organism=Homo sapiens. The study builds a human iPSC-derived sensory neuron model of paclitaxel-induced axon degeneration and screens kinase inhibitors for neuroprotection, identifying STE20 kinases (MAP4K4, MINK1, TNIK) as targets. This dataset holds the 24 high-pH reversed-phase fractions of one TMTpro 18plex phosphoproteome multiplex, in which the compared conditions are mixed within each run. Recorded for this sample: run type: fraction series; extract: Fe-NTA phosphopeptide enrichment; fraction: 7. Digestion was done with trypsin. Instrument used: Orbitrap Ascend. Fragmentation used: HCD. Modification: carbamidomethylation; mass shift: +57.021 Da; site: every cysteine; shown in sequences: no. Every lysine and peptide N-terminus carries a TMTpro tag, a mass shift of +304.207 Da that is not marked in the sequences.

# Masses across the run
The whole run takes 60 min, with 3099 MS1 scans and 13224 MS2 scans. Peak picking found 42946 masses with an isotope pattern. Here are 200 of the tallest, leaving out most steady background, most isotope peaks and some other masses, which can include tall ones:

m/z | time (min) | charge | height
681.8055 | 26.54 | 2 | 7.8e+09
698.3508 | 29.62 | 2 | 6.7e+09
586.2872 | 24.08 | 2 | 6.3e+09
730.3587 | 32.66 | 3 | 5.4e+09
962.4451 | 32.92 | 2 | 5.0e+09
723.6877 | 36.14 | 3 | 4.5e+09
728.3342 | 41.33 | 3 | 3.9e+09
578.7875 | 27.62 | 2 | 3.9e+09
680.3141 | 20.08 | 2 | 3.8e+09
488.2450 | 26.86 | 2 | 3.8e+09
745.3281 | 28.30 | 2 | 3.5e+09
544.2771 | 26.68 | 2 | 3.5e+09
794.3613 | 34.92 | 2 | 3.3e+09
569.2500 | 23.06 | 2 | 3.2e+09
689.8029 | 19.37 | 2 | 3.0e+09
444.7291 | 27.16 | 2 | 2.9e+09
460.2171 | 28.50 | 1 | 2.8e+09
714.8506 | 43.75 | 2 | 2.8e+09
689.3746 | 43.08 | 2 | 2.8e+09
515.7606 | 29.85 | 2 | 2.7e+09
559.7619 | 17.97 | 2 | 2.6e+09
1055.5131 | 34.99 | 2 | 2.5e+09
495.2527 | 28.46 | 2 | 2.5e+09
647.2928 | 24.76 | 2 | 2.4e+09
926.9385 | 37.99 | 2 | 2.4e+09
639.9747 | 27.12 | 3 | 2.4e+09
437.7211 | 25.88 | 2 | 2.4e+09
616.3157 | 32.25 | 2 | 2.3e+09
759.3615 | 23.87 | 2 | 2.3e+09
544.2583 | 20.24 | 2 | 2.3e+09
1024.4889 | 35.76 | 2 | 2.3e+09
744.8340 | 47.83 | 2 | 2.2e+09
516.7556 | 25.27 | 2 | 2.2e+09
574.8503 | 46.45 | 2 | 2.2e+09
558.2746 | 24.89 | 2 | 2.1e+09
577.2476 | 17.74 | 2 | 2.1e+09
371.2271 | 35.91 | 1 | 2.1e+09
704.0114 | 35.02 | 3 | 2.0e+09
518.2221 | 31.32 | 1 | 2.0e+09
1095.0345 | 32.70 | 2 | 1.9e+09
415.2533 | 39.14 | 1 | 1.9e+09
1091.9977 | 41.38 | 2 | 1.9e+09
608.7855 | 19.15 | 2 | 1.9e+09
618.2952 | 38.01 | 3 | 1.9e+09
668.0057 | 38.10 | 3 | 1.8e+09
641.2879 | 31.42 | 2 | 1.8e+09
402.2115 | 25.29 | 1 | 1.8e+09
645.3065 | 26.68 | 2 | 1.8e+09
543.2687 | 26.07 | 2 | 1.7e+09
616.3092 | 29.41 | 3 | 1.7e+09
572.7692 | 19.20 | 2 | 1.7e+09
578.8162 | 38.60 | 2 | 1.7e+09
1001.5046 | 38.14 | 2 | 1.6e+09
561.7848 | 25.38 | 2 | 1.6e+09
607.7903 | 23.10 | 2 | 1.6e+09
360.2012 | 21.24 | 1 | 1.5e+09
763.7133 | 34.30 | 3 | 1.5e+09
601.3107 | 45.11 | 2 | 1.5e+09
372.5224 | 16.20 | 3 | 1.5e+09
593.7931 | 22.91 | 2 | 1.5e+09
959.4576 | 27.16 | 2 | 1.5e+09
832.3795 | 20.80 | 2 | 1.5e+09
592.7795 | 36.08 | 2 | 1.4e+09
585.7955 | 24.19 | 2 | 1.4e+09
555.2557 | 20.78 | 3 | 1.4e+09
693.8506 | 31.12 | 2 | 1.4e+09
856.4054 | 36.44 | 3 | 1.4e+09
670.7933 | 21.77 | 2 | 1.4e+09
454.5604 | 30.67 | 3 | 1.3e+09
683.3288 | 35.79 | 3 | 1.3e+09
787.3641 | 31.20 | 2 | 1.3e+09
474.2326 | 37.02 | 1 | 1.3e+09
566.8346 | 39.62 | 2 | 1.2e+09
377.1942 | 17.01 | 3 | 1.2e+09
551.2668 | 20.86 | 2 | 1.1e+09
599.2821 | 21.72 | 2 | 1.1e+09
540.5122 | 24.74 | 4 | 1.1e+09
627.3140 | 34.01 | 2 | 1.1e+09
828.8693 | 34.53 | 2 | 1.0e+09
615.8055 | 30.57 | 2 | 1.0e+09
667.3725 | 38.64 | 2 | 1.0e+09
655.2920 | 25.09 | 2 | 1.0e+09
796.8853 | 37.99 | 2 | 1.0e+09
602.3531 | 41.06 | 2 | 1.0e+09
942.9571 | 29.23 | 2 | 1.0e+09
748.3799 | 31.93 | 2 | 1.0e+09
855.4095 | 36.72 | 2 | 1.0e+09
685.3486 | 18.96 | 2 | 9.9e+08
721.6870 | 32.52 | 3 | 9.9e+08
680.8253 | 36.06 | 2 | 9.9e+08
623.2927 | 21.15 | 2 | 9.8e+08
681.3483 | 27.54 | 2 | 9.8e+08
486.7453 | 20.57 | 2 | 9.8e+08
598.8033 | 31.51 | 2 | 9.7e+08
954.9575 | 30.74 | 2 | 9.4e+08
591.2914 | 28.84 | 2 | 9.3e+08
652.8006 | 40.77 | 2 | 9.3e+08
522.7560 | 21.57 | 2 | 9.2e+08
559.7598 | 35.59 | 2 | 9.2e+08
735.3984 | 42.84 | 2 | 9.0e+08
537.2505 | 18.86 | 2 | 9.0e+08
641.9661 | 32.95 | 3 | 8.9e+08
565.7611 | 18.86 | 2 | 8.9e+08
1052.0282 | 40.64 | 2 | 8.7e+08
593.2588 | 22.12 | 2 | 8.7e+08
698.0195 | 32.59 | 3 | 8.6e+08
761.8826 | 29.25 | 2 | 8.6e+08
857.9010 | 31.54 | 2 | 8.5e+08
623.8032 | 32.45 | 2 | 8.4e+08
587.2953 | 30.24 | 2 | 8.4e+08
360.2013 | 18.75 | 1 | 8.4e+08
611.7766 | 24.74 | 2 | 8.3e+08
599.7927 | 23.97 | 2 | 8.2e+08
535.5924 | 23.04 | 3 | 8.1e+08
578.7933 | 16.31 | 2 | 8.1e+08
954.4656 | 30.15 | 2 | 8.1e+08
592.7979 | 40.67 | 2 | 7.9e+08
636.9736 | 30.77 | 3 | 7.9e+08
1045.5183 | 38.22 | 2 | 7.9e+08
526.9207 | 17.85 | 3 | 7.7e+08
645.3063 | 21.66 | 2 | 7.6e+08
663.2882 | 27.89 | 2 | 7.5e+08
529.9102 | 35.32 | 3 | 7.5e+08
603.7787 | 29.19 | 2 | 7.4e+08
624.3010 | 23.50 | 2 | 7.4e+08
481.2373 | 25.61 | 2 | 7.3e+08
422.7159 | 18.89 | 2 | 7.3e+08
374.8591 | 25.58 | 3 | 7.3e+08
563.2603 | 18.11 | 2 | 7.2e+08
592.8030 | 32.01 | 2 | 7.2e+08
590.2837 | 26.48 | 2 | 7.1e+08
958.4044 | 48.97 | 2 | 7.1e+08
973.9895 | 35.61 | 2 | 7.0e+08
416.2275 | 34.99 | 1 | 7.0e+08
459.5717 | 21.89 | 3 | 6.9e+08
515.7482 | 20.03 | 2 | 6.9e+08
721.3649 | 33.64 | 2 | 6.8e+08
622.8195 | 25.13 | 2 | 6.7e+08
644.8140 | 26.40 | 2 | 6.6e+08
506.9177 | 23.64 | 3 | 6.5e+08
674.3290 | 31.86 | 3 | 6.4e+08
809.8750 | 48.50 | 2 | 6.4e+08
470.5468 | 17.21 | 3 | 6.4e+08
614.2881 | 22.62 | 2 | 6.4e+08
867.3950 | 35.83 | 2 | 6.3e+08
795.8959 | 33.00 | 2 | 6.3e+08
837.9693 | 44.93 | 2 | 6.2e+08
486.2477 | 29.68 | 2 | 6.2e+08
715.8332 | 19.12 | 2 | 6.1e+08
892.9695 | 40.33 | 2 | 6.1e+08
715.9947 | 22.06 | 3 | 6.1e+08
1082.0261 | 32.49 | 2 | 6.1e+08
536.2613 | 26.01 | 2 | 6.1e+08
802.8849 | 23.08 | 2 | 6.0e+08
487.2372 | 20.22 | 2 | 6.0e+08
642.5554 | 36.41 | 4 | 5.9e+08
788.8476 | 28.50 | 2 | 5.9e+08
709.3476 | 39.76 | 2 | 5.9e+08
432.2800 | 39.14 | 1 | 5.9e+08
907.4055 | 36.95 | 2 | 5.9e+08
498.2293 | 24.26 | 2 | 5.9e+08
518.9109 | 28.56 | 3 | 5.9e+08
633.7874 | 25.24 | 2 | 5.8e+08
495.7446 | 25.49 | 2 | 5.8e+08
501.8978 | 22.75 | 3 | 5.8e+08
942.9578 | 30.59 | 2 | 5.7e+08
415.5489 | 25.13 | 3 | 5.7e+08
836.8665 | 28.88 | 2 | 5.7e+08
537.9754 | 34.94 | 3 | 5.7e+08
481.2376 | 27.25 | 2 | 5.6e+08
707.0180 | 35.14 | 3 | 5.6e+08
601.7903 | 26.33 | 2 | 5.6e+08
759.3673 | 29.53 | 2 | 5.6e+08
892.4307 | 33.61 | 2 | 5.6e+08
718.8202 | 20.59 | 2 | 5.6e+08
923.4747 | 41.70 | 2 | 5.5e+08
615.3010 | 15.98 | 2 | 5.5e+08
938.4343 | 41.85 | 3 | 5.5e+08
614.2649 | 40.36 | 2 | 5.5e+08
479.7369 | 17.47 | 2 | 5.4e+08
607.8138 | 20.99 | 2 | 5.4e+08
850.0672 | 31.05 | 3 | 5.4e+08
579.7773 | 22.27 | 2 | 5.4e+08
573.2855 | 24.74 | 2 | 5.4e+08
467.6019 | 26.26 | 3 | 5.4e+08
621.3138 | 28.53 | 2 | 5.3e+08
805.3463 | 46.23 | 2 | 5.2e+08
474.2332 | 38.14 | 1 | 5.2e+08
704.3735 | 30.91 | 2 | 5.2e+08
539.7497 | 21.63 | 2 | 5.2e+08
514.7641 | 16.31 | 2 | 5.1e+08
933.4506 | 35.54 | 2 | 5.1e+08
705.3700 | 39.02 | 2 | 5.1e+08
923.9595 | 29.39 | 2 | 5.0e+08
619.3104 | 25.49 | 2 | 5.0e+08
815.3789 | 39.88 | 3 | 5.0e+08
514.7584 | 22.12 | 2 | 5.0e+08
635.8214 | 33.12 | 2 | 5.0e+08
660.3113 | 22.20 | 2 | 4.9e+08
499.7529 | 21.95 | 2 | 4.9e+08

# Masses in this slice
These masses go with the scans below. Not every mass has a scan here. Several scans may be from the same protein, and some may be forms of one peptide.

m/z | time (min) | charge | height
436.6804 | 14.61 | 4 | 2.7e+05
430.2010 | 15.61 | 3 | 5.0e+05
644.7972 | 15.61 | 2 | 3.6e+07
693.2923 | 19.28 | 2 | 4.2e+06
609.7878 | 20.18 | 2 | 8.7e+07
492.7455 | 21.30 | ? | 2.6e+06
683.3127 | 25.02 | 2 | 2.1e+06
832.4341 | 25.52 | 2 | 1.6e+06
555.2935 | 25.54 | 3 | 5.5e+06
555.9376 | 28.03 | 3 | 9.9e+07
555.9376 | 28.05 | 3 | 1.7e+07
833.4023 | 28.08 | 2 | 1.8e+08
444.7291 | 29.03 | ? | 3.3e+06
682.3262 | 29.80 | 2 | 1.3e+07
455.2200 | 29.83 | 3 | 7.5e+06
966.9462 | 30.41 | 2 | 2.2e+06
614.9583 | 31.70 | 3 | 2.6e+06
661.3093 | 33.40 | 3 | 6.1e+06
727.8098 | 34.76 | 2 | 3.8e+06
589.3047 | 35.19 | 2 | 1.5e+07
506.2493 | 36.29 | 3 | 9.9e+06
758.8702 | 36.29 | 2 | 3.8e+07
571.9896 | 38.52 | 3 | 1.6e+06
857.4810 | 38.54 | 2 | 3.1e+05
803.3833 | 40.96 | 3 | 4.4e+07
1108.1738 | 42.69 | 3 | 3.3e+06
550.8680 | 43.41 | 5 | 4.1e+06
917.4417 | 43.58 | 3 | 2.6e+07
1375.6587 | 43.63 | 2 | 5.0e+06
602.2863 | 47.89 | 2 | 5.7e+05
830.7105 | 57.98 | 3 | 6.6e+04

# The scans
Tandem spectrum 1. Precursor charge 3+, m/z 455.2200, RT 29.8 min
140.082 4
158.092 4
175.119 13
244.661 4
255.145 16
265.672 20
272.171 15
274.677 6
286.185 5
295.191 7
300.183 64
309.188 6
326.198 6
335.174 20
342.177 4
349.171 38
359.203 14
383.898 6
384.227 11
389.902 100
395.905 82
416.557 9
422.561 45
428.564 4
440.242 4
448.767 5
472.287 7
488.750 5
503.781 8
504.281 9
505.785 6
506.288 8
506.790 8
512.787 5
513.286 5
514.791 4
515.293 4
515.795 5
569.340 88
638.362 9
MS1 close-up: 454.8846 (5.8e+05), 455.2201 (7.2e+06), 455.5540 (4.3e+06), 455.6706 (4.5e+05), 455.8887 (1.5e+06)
Leading candidate: S[Phospho]RS[Phospho]PLSPR
Posterior probability: 0.99
Source protein: Non-structural maintenance of chromosomes element 4 homolog A (NSMCE4A, Q9NXX6)
Peak assignments: 569.340 is y5, 422.561 is parent-H3PO4^3, 349.171 is b3-H3PO4^2, 265.672 is b2-H3PO4^2, 255.145 is y2-NH3, 272.171 is y2, 359.203 is y3, 175.119 is y1, 638.362 is y6-H3PO4, 472.287 is y4, 342.177 is y3-NH3, 158.092 is y1-NH3

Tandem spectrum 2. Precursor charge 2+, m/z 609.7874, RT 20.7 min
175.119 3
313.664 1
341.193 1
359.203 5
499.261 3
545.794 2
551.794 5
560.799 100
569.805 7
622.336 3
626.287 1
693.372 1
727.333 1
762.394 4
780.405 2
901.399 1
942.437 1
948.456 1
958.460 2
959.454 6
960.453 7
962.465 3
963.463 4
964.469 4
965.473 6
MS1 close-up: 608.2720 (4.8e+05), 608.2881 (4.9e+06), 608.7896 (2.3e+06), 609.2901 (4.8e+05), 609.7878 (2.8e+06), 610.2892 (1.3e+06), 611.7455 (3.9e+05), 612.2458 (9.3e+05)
Leading candidate: STEAS[Phospho]PSR
Posterior probability: 0.85
Also possible: STEASPS[Phospho]R (0.10)
Source protein: Voltage-dependent calcium channel gamma-4 subunit (CACNG4, Q9UBN1)
Peak assignments (top candidate): 560.799 is parent-H3PO4^2, 359.203 is y3, 762.394 is b5-H3PO4, 175.119 is y1, 499.261 is y5-H3PO4, 622.336 is b3, 693.372 is b4, 341.193 is y3-H2O

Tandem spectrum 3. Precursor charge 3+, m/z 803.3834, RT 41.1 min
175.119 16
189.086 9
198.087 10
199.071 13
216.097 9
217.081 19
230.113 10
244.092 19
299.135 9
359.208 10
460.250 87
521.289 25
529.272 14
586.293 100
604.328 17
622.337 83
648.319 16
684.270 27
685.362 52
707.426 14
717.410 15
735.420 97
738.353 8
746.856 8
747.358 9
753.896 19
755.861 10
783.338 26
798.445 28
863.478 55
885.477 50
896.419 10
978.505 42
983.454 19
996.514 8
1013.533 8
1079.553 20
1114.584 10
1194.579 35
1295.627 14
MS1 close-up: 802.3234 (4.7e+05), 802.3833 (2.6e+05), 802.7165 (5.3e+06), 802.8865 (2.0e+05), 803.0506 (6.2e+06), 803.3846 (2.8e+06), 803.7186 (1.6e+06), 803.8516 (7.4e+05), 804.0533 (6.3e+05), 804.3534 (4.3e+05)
Leading candidate: SETIQDTDTQSLVGS[Phospho]PSTR via the M+2 peak
Posterior probability: 0.98
Source protein: Rho guanine nucleotide exchange factor 12 (ARHGEF12, Q9NZN5)
Peak assignments: 586.293 is y6-H3PO4, 735.420 is b4, 460.250 is y4, 622.337 is b3, 863.478 is b5, 685.362 is y7-H3PO4, 885.477 is y9-H3PO4, 978.505 is b6, 1194.579 is b8, 798.445 is y8-H3PO4, 684.270 is y6, 783.338 is y7, 521.289 is b2, 1079.553 is b7, 217.081 is int(DT), 983.454 is y9, 244.092 is int(QD), 604.328 is b3-H2O, 175.119 is y1, 717.410 is b4-H2O, 1295.627 is b9, 707.426 is a4, 529.272 is y5-H3PO4, 199.071 is int(DT-H2O), 896.419 is y8, 198.087 is int(QS-H2O), 230.113 is int(TQ), 1114.584 is y11-H3PO4, 189.086 is int(ST), 216.097 is int(QS), 1013.533 is y10-H3PO4

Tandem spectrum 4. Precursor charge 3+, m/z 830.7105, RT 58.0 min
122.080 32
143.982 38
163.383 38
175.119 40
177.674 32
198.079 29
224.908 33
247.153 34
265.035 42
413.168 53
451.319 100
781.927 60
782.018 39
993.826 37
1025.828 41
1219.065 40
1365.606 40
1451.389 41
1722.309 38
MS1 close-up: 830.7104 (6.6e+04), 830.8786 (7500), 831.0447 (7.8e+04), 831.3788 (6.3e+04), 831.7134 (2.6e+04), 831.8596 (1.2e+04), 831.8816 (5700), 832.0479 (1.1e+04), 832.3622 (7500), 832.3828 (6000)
Leading candidate: unknown

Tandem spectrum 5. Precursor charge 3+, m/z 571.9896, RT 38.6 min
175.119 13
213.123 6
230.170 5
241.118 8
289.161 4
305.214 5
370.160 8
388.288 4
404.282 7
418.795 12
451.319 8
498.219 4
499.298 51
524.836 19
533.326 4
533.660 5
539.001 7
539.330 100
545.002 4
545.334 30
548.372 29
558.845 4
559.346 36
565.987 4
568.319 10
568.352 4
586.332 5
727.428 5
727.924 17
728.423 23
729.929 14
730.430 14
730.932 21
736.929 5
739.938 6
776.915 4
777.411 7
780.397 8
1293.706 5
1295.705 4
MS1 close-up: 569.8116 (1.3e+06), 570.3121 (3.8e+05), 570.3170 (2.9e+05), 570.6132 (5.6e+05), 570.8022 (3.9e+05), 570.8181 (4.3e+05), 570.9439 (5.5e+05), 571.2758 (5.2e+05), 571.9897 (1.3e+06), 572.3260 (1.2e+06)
Leading candidate: VKPDS[Phospho]PLNR
Posterior probability: 0.99
Source protein: Transcription factor RFX3 (RFX3, P48380)
Peak assignments: 539.330 is parent-H3PO4^3, 499.298 is y4, 559.346 is b5-H3PO4^2, 524.836 is b4^2, 175.119 is y1, 418.795 is b2^2, 568.319 is y5-H3PO4, 780.397 is y7-H3PO4, 404.282 is b1, 305.214 is tag ion, 565.987 is parent-H2O^3, 289.161 is y2

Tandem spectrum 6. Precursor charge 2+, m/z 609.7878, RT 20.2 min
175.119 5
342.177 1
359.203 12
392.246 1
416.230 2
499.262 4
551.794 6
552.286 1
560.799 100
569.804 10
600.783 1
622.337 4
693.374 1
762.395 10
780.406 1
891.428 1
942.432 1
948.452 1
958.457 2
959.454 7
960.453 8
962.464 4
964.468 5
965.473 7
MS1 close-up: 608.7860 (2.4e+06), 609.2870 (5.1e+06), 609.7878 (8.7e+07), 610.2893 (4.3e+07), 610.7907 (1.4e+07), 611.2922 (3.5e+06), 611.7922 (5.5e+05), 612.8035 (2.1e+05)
Same precursor as scan 2. Shared peaks include that scan's b3, b4, y1 and y3.
Leading candidate: STEAS[Phospho]PSR
Posterior probability: 0.98
Source protein: Voltage-dependent calcium channel gamma-4 subunit (CACNG4, Q9UBN1)
Peak assignments: 560.799 is parent-H3PO4^2, 359.203 is y3, 762.395 is b5-H3PO4, 175.119 is y1, 499.262 is y5-H3PO4, 622.337 is b3, 600.783 is parent-H2O^2, 693.374 is b4, 392.246 is b1, 342.177 is y3-NH3

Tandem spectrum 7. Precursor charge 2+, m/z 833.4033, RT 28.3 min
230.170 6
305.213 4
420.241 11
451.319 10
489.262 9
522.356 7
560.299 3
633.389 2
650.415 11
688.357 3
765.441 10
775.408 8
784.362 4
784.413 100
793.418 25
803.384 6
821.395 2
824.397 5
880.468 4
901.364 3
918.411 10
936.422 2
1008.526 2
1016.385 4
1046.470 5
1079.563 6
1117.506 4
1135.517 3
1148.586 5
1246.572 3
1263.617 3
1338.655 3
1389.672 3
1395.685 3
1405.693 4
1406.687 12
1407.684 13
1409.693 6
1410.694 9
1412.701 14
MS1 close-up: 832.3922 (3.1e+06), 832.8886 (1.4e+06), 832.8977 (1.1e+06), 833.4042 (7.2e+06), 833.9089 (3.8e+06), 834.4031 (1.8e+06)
Leading candidate: DS[Phospho]AQDDQAK
Posterior probability: 0.99
Source protein: Protein flightless-1 homolog (FLII, Q13045)
Peak assignments: 784.413 is parent-H3PO4^2, 650.415 is y3, 420.241 is b1, 918.411 is b6-H3PO4, 451.319 is y1, 765.441 is y4, 489.262 is b2-H3PO4, 522.356 is y2, 803.384 is b5-H3PO4, 1079.563 is y7, 1148.586 is y8-H3PO4, 824.397 is parent-H2O^2, 1046.470 is b7-H3PO4, 880.468 is y5, 1117.506 is b8-H3PO4, 305.213 is tag ion, 1016.385 is b6, 901.364 is b5, 560.299 is b3-H3PO4, 688.357 is b4-H3PO4, 1246.572 is y8, 1008.526 is y6, 633.389 is y3-NH3

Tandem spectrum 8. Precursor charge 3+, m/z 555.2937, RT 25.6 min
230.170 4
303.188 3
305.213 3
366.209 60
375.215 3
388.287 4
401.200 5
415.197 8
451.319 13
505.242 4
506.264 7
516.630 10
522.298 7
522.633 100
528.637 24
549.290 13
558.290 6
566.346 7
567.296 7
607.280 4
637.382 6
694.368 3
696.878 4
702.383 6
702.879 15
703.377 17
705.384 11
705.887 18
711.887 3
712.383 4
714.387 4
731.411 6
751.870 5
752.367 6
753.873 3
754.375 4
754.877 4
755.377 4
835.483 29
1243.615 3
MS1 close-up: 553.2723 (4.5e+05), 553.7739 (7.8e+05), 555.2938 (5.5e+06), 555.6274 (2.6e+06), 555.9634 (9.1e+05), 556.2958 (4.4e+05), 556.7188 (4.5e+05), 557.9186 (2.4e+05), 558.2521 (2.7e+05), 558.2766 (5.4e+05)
Leading candidate: SGRGS[Phospho]PTADK
Posterior probability: 0.98
Source protein: Isoform 2 of Zinc finger protein DPF3 (DPF3, Q92784-2) (or a close relative)
Peak assignments: 522.633 is parent-H3PO4^3, 366.209 is b5-H3PO4^2, 835.483 is y5, 451.319 is y1, 549.290 is parent-H2O^3, 415.197 is b5^2, 566.346 is y2, 637.382 is y3, 558.290 is b9-H3PO4^2, 731.411 is b5-H3PO4, 607.280 is b9^2, 505.242 is b7-H2O^2, 305.213 is tag ion, 303.188 is b3^2

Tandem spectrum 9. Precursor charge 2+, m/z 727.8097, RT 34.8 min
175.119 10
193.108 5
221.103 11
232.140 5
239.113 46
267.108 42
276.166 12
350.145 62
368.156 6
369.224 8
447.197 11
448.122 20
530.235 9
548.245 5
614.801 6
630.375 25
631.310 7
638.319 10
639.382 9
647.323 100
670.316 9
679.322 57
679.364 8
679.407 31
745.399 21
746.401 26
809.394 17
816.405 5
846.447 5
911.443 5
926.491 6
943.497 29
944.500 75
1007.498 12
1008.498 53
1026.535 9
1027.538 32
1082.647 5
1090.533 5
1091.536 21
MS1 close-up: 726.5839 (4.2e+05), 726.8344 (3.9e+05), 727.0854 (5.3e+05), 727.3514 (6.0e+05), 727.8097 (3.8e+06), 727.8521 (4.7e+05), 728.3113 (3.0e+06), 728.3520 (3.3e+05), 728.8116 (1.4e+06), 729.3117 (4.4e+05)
Leading candidate: no confident match

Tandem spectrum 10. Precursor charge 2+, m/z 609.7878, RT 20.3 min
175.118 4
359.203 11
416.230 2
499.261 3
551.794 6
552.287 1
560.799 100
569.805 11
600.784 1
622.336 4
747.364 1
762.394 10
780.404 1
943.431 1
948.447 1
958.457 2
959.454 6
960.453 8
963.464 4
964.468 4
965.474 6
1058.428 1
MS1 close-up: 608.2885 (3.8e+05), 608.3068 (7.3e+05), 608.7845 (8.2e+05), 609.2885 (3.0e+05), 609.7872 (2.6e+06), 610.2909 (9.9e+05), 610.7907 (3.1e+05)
The same precursor as scan 6 and at about the same time. The peaks in common include scan 6's b3, y1 and y3.
Leading candidate: STEAS[Phospho]PSR
Posterior probability: 0.80
Also possible: STEASPS[Phospho]R (0.05)
Source protein: Voltage-dependent calcium channel gamma-4 subunit (CACNG4, Q9UBN1)
Peak assignments (top candidate): 560.799 is parent-H3PO4^2, 359.203 is y3, 762.394 is b5-H3PO4, 175.118 is y1, 622.336 is b3, 499.261 is y5-H3PO4, 600.784 is parent-H2O^2

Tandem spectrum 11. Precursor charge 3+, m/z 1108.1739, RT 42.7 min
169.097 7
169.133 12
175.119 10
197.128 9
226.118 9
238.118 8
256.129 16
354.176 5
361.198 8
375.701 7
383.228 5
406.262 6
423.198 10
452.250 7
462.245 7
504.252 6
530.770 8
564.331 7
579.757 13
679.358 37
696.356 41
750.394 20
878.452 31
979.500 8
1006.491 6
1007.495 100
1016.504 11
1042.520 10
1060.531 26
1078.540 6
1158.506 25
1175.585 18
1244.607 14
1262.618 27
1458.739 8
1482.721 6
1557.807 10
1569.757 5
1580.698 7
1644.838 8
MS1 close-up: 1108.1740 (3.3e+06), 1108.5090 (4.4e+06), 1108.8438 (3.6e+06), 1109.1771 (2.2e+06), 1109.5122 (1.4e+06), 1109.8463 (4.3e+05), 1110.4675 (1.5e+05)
Leading candidate: TSADAQEPASPVVSPQQS[Phospho]PPTS[Phospho]PHTWR
Posterior probability: 0.90
Also possible: TSADAQEPASPVVSPQQS[Phospho]PPT[Phospho]SPHTWR (0.05)
Source protein: RalBP1-associated Eps domain-containing protein 1 (REPS1, Q96D71)
Peak assignments (top candidate): 1007.495 is b7, 696.356 is y5, 679.358 is b4, 878.452 is b6, 1262.618 is b10, 1060.531 is y9-H3PO4, 1158.506 is y9, 750.394 is b5, 1175.585 is b9, 256.129 is int(PAS), 1244.607 is b10-H2O, 579.757 is y9^2, 169.133 is int(PV-CO), 175.119 is y1, 1557.807 is b13, 197.128 is int(PV), 226.118 is int(PQ), 361.198 is y2, 238.118 is int(PAS-H2O), 979.500 is a7, 1458.739 is b12, 1644.838 is b14, 530.770 is y9-H3PO4^2, 462.245 is y3, 169.097 is int(PA), 564.331 is b3, 1580.698 is y13-H3PO4, 452.250 is int(PASPV), 406.262 is b1, 383.228 is int(SPVV), 354.176 is int(PQQ)

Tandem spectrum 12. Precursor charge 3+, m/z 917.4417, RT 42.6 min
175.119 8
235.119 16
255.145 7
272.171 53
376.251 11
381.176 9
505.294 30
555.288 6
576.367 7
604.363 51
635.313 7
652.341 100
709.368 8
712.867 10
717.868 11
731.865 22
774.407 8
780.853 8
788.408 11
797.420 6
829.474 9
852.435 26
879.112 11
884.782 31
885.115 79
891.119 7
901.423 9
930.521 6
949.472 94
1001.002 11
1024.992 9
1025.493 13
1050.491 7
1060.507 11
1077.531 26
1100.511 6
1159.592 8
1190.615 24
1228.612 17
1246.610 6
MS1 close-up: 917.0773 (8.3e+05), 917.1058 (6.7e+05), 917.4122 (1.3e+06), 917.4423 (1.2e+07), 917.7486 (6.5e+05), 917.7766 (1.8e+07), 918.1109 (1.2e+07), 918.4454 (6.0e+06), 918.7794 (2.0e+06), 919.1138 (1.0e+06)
Leading candidate: AEVPGATGGDS[Phospho]PHLQPAEPPGEPR
Posterior probability: 0.99
Source protein: Myelin expression factor 2 (MYEF2, Q9P2K5)
Peak assignments: 652.341 is y6, 949.472 is y9, 885.115 is parent-H3PO4^3+i, 272.171 is y2, 604.363 is b3, 884.782 is parent-H3PO4^3, 505.294 is b2, 1077.531 is y10, 1190.615 is y11, 731.865 is b13-H3PO4^2, 1228.612 is b11-H3PO4, 235.119 is int(PH), 1025.493 is y21-H3PO4^2+i, 1001.002 is b18-H3PO4^2, 1060.507 is y10-NH3, 788.408 is b14-H3PO4^2, 376.251 is b1, 712.867 is y13^2, 901.423 is b15^2, 1024.992 is y21-H3PO4^2, 381.176 is int(EPPG), 829.474 is b6, 175.119 is y1, 780.853 is b13^2, 1159.592 is b10, 576.367 is a3, 255.145 is y2-NH3, 635.313 is y6-NH3, 555.288 is y5, 930.521 is b7

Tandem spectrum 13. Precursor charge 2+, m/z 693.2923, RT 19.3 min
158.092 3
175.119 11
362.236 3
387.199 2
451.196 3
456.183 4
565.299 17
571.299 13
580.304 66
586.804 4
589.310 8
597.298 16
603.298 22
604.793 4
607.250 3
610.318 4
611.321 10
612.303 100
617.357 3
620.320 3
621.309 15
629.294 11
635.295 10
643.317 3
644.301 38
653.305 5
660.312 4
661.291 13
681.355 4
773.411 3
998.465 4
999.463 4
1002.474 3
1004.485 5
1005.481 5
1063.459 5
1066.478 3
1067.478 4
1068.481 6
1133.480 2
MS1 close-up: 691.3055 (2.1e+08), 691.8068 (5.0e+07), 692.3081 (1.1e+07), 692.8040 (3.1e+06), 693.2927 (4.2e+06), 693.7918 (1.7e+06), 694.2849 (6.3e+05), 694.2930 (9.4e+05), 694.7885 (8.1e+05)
Leading candidate: GAM[Oxidation]TSS[Phospho]M[Oxidation]ER
Posterior probability: 0.55
Also possible: GAM[Oxidation]TS[Phospho]SM[Oxidation]ER (0.40)
Source protein: Myelin expression factor 2 (MYEF2, Q9P2K5)
Peak assignments (top candidate): 580.304 is b3, 644.301 is parent-H3PO4^2, 661.291 is parent-CH4SO^2, 175.119 is y1, 681.355 is b4, 362.236 is b1, 617.357 is b4-CH4SO, 607.250 is y5-H3PO4, 451.196 is y3, 158.092 is y1-NH3, 387.199 is y3-CH4SO

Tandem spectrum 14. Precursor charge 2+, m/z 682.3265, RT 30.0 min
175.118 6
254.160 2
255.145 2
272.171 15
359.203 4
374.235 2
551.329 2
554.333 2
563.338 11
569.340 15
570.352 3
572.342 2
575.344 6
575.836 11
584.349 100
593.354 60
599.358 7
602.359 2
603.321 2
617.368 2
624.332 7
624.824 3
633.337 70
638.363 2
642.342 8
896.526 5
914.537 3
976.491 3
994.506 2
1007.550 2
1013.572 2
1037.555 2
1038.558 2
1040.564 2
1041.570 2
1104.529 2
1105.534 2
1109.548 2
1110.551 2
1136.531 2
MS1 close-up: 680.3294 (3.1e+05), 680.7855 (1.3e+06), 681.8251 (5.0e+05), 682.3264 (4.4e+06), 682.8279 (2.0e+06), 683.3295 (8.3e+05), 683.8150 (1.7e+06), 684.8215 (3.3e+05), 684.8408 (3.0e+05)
The same neutral mass as scan 1, at another charge and at about the same time. Recurring here: scan 1's y1, y2, y3 and y5.
Leading candidate: S[Phospho]RS[Phospho]PLSPR
Posterior probability: 0.90
Also possible: S[Phospho]RSPLS[Phospho]PR (0.05)
Source protein: Non-structural maintenance of chromosomes element 4 homolog A (NSMCE4A, Q9NXX6)
Peak assignments (top candidate): 633.337 is parent-H3PO4^2, 272.171 is y2, 569.340 is y5, 175.118 is y1, 359.203 is y3, 551.329 is y5-H2O, 254.160 is y2-H2O, 638.363 is y6-H3PO4, 255.145 is y2-NH3, 994.506 is b6-H3PO4

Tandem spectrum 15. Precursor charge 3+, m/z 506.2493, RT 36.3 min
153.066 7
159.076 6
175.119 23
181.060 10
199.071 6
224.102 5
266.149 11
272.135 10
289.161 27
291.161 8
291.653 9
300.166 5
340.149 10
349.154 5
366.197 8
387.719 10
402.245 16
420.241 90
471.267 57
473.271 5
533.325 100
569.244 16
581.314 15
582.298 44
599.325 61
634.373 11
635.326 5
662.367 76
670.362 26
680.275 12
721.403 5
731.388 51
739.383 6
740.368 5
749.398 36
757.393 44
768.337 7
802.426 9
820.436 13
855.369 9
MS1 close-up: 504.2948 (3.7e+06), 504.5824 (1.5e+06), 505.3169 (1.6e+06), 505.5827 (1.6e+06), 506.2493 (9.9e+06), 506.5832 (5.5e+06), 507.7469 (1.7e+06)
Leading candidate: DLESAQS[Phospho]LNR
Posterior probability: 0.99
Source protein: Protein jagged-1 (JAG1, P78504)
Peak assignments: 533.325 is b2, 420.241 is b1, 662.367 is b3, 599.325 is y5-H3PO4, 471.267 is y4-H3PO4, 731.388 is b4-H2O, 757.393 is y7-H3PO4, 749.398 is b4, 289.161 is y2, 670.362 is y6-H3PO4, 175.119 is y1, 402.245 is y3, 569.244 is y4, 820.436 is b5, 680.275 is y5-NH3, 634.373 is a3, 272.135 is y2-NH3, 340.149 is y5-H2O^2, 855.369 is y7, 802.426 is b5-H2O, 768.337 is y6, 159.076 is int(SA), 349.154 is y5^2, 721.403 is a4, 300.166 is y5-H3PO4^2

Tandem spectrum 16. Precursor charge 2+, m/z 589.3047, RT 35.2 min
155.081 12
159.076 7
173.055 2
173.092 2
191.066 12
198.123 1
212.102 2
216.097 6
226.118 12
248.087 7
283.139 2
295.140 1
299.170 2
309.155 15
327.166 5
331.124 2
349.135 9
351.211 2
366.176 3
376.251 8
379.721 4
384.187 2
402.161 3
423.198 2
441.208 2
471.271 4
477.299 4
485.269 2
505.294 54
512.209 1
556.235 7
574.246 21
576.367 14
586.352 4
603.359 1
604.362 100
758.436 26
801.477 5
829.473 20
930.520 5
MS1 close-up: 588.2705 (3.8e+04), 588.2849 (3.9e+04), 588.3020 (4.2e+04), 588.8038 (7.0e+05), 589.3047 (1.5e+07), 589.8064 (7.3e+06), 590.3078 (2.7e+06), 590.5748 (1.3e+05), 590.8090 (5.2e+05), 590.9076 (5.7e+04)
Compared with scan 12, the neutral mass is about 1572.71 Da lighter. Shared peaks include that scan's b1, b2, b3, b6 and b7.
Leading candidate: AEVPGATGGD
Posterior probability: 0.99
Source protein: Myelin expression factor 2 (MYEF2, Q9P2K5)
Peak assignments: 604.362 is b3, 505.294 is b2, 758.436 is b5, 574.246 is y7, 829.473 is b6, 576.367 is a3, 155.081 is int(PG), 191.066 is y2, 226.118 is int(PGA), 349.135 is y4, 376.251 is b1, 248.087 is y3, 556.235 is y7-H2O, 159.076 is int(TG), 216.097 is int(TGG), 801.477 is a6, 930.520 is b7, 327.166 is int(PGAT), 477.299 is a2, 586.352 is b3-H2O, 402.161 is y5-H2O, 173.092 is int(AT), 441.208 is int(PGATGG), 331.124 is y4-H2O, 384.187 is int(PGATG), 173.055 is y2-H2O

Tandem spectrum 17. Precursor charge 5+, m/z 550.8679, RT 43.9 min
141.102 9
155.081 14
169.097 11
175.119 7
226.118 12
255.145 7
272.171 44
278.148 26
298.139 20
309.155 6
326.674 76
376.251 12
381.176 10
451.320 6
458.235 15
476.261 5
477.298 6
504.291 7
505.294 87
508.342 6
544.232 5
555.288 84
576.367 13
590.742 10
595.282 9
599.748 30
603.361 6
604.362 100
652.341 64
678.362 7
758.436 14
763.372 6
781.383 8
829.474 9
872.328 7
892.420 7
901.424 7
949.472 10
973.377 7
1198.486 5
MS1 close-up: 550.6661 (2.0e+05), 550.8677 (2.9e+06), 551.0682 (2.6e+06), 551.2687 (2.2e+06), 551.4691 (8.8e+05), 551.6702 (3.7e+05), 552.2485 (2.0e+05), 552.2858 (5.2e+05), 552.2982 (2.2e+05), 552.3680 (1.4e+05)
The same neutral mass as scan 12, in a different charge state. The peaks in common include that scan's b3, b6, b15^2, y1, y2, y5, y6 and y9.
Leading candidate: AEVPGATGGDS[Phospho]PHLQPAEPPGEPR
Posterior probability: 0.85
Also possible: AEVPGAT[Phospho]GGDSPHLQPAEPPGEPR (0.15)
Source protein: Myelin expression factor 2 (MYEF2, Q9P2K5)
Peak assignments (top candidate): 604.362 is b3, 505.294 is b2, 555.288 is y5, 326.674 is y6^2, 652.341 is y6, 272.171 is y2, 278.148 is y5^2, 298.139 is int(PAE), 458.235 is y4, 758.436 is b5, 155.081 is int(PG), 576.367 is a3, 376.251 is b1, 226.118 is int(QP), 169.097 is int(PA), 949.472 is y9, 381.176 is int(EPPG), 141.102 is int(PA-CO), 829.474 is b6, 781.383 is y7, 255.145 is y2-NH3, 892.420 is b15-H2O^2, 901.424 is b15^2, 175.119 is y1, 763.372 is y7-H2O, 477.298 is a2, 476.261 is int(PHLQ)

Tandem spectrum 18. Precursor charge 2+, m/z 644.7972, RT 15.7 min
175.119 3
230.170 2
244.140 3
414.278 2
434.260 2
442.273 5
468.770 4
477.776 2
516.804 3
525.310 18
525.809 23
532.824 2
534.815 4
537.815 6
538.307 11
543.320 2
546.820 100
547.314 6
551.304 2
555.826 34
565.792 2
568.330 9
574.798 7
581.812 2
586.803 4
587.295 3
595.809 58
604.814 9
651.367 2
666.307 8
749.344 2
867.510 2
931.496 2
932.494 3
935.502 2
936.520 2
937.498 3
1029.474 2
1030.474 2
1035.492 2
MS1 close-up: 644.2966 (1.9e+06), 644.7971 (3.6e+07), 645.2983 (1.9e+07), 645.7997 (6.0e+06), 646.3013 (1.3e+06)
Leading candidate: HT[Phospho]PARS[Phospho]R
Posterior probability: 0.99
Source protein: Transformer-2 protein homolog beta (TRA2B, P62995)
Peak assignments: 595.809 is parent-H3PO4^2, 525.310 is b2-H3PO4, 568.330 is y5-H3PO4, 666.307 is y5, 442.273 is b1, 244.140 is y2-H3PO4, 175.119 is y1, 749.344 is y6-H3PO4, 414.278 is a1

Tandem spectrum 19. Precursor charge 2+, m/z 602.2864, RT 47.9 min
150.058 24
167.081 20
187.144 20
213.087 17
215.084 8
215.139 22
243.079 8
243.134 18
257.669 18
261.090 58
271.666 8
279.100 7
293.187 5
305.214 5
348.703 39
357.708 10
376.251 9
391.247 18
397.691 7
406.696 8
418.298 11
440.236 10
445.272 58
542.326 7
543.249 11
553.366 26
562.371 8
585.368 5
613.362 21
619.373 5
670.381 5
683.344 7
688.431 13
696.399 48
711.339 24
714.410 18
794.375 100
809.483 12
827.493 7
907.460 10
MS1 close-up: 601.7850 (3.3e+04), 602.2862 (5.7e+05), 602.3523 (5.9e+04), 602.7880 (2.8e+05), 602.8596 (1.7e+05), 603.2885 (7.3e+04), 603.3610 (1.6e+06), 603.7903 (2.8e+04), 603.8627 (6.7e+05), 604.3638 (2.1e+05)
Leading candidate: AS[Phospho]PATIEM
Posterior probability: 0.99
Source protein: Transcription factor RFX3 (RFX3, P48380)
Peak assignments: 794.375 is b5-H2O, 445.272 is b2-H3PO4, 261.090 is y2-H2O, 711.339 is b4, 150.058 is y1, 215.139 is int(TI), 613.362 is b4-H3PO4, 187.144 is int(TI-CO), 243.134 is int(IE), 714.410 is b5-H3PO4, 543.249 is b2, 907.460 is b6-H2O, 376.251 is b1, 827.493 is b6-H3PO4, 683.344 is a4, 542.326 is b3-H3PO4, 279.100 is y2, 305.214 is tag ion

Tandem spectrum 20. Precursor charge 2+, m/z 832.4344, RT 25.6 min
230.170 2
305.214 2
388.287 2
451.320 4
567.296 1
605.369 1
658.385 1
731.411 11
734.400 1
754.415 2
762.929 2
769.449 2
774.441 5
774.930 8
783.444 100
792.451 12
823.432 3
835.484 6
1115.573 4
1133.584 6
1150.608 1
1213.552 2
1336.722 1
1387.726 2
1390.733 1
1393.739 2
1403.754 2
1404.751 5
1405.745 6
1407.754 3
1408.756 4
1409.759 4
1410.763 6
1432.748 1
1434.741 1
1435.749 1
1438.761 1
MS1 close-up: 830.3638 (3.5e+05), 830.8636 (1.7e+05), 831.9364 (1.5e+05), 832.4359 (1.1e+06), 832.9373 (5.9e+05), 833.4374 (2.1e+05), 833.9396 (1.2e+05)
Leading candidate: SGRGS[Phospho]PTADK
Posterior probability: 0.90
Source protein: Isoform 2 of Zinc finger protein DPF3 (DPF3, Q92784-2) (or a close relative)
Peak assignments: 783.444 is parent-H3PO4^2, 731.411 is b5-H3PO4, 835.484 is y5, 451.320 is y1, 1115.573 is b9-H3PO4, 823.432 is parent-H2O^2, 305.214 is tag ion, 1213.552 is b9, 605.369 is b3

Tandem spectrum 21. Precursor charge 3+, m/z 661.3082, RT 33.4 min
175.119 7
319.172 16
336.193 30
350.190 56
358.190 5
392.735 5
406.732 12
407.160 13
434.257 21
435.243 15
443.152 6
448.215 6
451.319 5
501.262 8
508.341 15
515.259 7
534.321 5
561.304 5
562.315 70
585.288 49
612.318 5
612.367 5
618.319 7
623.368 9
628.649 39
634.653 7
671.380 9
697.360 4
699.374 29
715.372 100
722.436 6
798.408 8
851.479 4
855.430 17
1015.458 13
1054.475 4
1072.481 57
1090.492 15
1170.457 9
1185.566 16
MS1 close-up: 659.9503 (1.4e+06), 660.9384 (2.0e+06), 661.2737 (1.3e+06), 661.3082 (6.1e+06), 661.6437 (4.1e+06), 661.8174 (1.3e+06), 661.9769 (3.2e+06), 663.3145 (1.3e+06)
Leading candidate: EQHLGCGT[Phospho]PGLEGSR
Posterior probability: 0.99
Source protein: Histone-lysine N-methyltransferase 2D (KMT2D, O14686)
Peak assignments: 715.372 is y7, 562.315 is b2, 1072.481 is y11-H3PO4, 350.190 is b3^2, 585.288 is b8-H3PO4^2, 628.649 is parent-H3PO4^3, 699.374 is b3, 434.257 is b1, 855.430 is y9-H3PO4, 1185.566 is y12-H3PO4, 319.172 is y3, 435.243 is b5^2, 1015.458 is y10-H3PO4, 406.732 is b4^2, 1170.457 is y11, 671.380 is a3, 798.408 is y8-H3PO4, 175.119 is y1, 618.319 is y6, 515.259 is b6^2, 448.215 is y4, 534.321 is a2, 358.190 is y7^2, 697.360 is y7-H2O

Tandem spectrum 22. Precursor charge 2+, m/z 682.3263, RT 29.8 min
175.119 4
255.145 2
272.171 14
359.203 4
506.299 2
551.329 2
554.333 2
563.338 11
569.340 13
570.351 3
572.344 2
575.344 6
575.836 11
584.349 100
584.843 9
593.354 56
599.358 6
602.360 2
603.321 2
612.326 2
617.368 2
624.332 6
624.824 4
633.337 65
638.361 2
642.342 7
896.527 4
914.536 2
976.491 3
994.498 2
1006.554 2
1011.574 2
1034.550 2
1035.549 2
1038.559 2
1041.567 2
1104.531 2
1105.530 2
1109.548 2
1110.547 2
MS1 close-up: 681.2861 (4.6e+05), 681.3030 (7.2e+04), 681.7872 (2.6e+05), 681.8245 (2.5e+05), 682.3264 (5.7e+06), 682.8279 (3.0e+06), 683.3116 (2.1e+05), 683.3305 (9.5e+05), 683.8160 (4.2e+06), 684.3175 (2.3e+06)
Same neutral mass as scan 1, in a different charge state and at about the same time. The peaks in common include scan 1's y1, y2, y3 and y5.
Leading candidate: S[Phospho]RS[Phospho]PLSPR
Posterior probability: 0.85
Also possible: S[Phospho]RSPLS[Phospho]PR (0.10)
Source protein: Non-structural maintenance of chromosomes element 4 homolog A (NSMCE4A, Q9NXX6)
Peak assignments (top candidate): 633.337 is parent-H3PO4^2, 272.171 is y2, 569.340 is y5, 359.203 is y3, 175.119 is y1, 551.329 is y5-H2O, 994.498 is b6-H3PO4, 255.145 is y2-NH3, 638.361 is y6-H3PO4

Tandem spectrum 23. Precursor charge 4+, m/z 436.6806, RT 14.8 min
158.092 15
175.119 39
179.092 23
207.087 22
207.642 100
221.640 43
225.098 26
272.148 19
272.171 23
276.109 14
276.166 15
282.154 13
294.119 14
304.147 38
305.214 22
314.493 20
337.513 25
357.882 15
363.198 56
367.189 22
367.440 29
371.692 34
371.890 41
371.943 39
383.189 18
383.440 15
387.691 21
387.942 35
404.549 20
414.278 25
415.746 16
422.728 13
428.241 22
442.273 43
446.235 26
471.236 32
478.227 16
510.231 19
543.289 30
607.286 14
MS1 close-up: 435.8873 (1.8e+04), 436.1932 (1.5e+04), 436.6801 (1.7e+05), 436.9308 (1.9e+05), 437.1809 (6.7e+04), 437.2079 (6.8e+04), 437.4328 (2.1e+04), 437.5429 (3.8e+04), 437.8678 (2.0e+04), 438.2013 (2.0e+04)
Leading candidate: HSHS[Phospho]HS[Phospho]PM[Oxidation]STR
Posterior probability: 0.60
Also possible: HS[Phospho]HSHS[Phospho]PM[Oxidation]STR (0.30); HS[Phospho]HS[Phospho]HSPM[Oxidation]STR (0.05)
Source protein: Transformer-2 protein homolog beta (TRA2B, P62995)
Peak assignments (top candidate): 363.198 is y3, 221.640 is b1^2, 442.273 is b1, 175.119 is y1, 304.147 is y5^2, 543.289 is y5-CH4SO, 446.235 is y4-CH4SO, 414.278 is a1, 305.214 is tag ion, 510.231 is y4, 272.148 is y5-CH4SO^2, 158.092 is y1-NH3, 276.166 is y2, 607.286 is y5

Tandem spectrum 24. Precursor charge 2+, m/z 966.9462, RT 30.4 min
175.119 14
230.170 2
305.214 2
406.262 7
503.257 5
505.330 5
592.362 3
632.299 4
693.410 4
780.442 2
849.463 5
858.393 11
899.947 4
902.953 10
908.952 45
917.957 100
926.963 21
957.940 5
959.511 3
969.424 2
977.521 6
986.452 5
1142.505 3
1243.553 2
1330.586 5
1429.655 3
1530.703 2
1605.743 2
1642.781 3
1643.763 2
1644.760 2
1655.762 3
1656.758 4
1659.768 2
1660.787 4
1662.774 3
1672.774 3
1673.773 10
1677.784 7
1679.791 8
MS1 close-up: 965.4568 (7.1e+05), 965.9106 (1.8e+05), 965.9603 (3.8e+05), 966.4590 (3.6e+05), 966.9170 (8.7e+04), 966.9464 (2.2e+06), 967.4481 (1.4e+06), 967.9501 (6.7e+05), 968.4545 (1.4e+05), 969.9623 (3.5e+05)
Leading candidate: TVSTSS[Phospho]QPEENVDR
Posterior probability: 0.95
Source protein: Tyrosine-protein kinase ABL2 (ABL2, P42684)
Peak assignments: 917.957 is parent-H3PO4^2, 175.119 is y1, 858.393 is y7, 406.262 is b1, 977.521 is b7-H3PO4, 503.257 is y4, 849.463 is b6-H3PO4, 1330.586 is y12-H3PO4, 986.452 is y8, 505.330 is b2, 957.940 is parent-H2O^2, 1660.787 is b13-H3PO4, 693.410 is b4, 632.299 is y5, 592.362 is b3, 1429.655 is y13-H3PO4, 1142.505 is y10-H3PO4, 969.424 is y8-NH3, 780.442 is b5, 1243.553 is y11-H3PO4, 305.214 is tag ion

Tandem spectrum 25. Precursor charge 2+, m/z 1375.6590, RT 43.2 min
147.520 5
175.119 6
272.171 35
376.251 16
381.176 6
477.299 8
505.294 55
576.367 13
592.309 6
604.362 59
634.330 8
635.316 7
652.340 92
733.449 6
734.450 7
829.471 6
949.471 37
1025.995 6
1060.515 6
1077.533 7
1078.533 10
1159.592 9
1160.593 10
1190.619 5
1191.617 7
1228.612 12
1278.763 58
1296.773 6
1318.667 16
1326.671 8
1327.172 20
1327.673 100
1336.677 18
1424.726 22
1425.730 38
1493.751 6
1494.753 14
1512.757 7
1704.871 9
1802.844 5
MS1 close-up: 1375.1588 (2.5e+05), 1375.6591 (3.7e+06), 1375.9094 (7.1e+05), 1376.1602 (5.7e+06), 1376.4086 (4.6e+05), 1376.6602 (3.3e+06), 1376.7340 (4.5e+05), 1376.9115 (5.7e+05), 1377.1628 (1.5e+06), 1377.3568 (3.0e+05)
The same neutral mass as scan 12, in a different charge state. The peaks in common include scan 12's b6, b10, y1, y2, y6, y9, y10 and y11.
Leading candidate: AEVPGATGGDS[Phospho]PHLQPAEPPGEPR
Posterior probability: 0.98
Source protein: Myelin expression factor 2 (MYEF2, Q9P2K5)
Peak assignments: 1327.673 is y12, 652.340 is y6, 604.362 is b3, 505.294 is b2, 949.471 is y9, 272.171 is y2, 1424.726 is y13, 1327.172 is parent-H3PO4^2+i, 376.251 is b1, 576.367 is a3, 1228.612 is b11-H3PO4, 1160.593 is b10+i, 1159.592 is b10, 1326.671 is parent-H3PO4^2, 634.330 is y6-H2O, 477.299 is a2, 1077.533 is y10, 1191.617 is y11+i, 635.316 is y6-NH3, 1493.751 is y14-H3PO4, 381.176 is int(EPPG), 829.471 is b6, 175.119 is y1, 1190.619 is y11

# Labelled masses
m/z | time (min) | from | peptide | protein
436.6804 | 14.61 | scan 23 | HSHS[Phospho]HS[Phospho]PM[Oxidation]STR (site uncertain) | TRA2B
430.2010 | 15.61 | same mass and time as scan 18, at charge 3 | HT[Phospho]PARS[Phospho]R | TRA2B
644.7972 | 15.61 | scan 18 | HT[Phospho]PARS[Phospho]R | TRA2B
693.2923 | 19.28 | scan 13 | GAM[Oxidation]TSS[Phospho]M[Oxidation]ER (site uncertain) | MYEF2
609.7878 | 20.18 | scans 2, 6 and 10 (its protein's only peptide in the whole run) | STEAS[Phospho]PSR | CACNG4 (rests on one peptide)
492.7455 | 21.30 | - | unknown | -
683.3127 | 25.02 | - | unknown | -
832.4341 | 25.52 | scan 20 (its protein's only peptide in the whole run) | SGRGS[Phospho]PTADK | DPF3 (or a close relative) (rests on one peptide)
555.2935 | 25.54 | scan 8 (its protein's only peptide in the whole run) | SGRGS[Phospho]PTADK | DPF3 (or a close relative) (rests on one peptide)
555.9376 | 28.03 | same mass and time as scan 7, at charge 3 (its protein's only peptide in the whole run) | DS[Phospho]AQDDQAK | FLII (rests on one peptide)
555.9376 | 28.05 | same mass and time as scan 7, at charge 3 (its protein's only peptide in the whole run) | DS[Phospho]AQDDQAK | FLII (rests on one peptide)
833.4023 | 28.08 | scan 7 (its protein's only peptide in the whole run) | DS[Phospho]AQDDQAK | FLII (rests on one peptide)
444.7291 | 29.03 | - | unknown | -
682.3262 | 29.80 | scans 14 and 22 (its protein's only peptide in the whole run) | S[Phospho]RS[Phospho]PLSPR (site uncertain) | NSMCE4A (rests on one peptide)
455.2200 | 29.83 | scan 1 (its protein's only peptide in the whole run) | S[Phospho]RS[Phospho]PLSPR | NSMCE4A (rests on one peptide)
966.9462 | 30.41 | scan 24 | TVSTSS[Phospho]QPEENVDR | ABL2
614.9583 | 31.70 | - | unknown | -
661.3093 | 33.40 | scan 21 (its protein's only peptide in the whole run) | EQHLGCGT[Phospho]PGLEGSR | KMT2D (rests on one peptide)
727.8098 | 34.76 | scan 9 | unknown | -
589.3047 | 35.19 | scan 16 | AEVPGATGGD | MYEF2
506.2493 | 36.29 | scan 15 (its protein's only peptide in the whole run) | DLESAQS[Phospho]LNR | JAG1 (rests on one peptide)
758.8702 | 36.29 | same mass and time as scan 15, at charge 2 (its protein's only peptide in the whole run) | DLESAQS[Phospho]LNR | JAG1 (rests on one peptide)
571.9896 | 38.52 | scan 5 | VKPDS[Phospho]PLNR | RFX3
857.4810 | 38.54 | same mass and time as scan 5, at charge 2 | VKPDS[Phospho]PLNR | RFX3
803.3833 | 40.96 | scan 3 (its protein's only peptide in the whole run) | SETIQDTDTQSLVGS[Phospho]PSTR via the M+2 peak | ARHGEF12 (rests on one peptide)
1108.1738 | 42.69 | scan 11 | TSADAQEPASPVVSPQQS[Phospho]PPTS[Phospho]PHTWR (site uncertain) | REPS1
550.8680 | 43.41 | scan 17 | AEVPGATGGDS[Phospho]PHLQPAEPPGEPR (site uncertain) | MYEF2
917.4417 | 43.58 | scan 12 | AEVPGATGGDS[Phospho]PHLQPAEPPGEPR | MYEF2
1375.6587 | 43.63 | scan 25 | AEVPGATGGDS[Phospho]PHLQPAEPPGEPR | MYEF2
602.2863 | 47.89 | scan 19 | AS[Phospho]PATIEM | RFX3
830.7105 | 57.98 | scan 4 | unknown | -

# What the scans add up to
- Scans 5 and 19: 2 peptides of Transcription factor RFX3 (RFX3, P48380). These scans cover residues 154-161 and 256-264 of its 749 residues.
- Scans 12, 13, 16, 17 and 25: 3 peptides of Myelin expression factor 2 (MYEF2, Q9P2K5). These scans cover residues 7-30 and 407-415 of its 600 residues.
- Scans 18 and 23: 2 peptides of Transformer-2 protein homolog beta (TRA2B, P62995). These scans cover residues 32-38 and 94-104 of its 288 residues.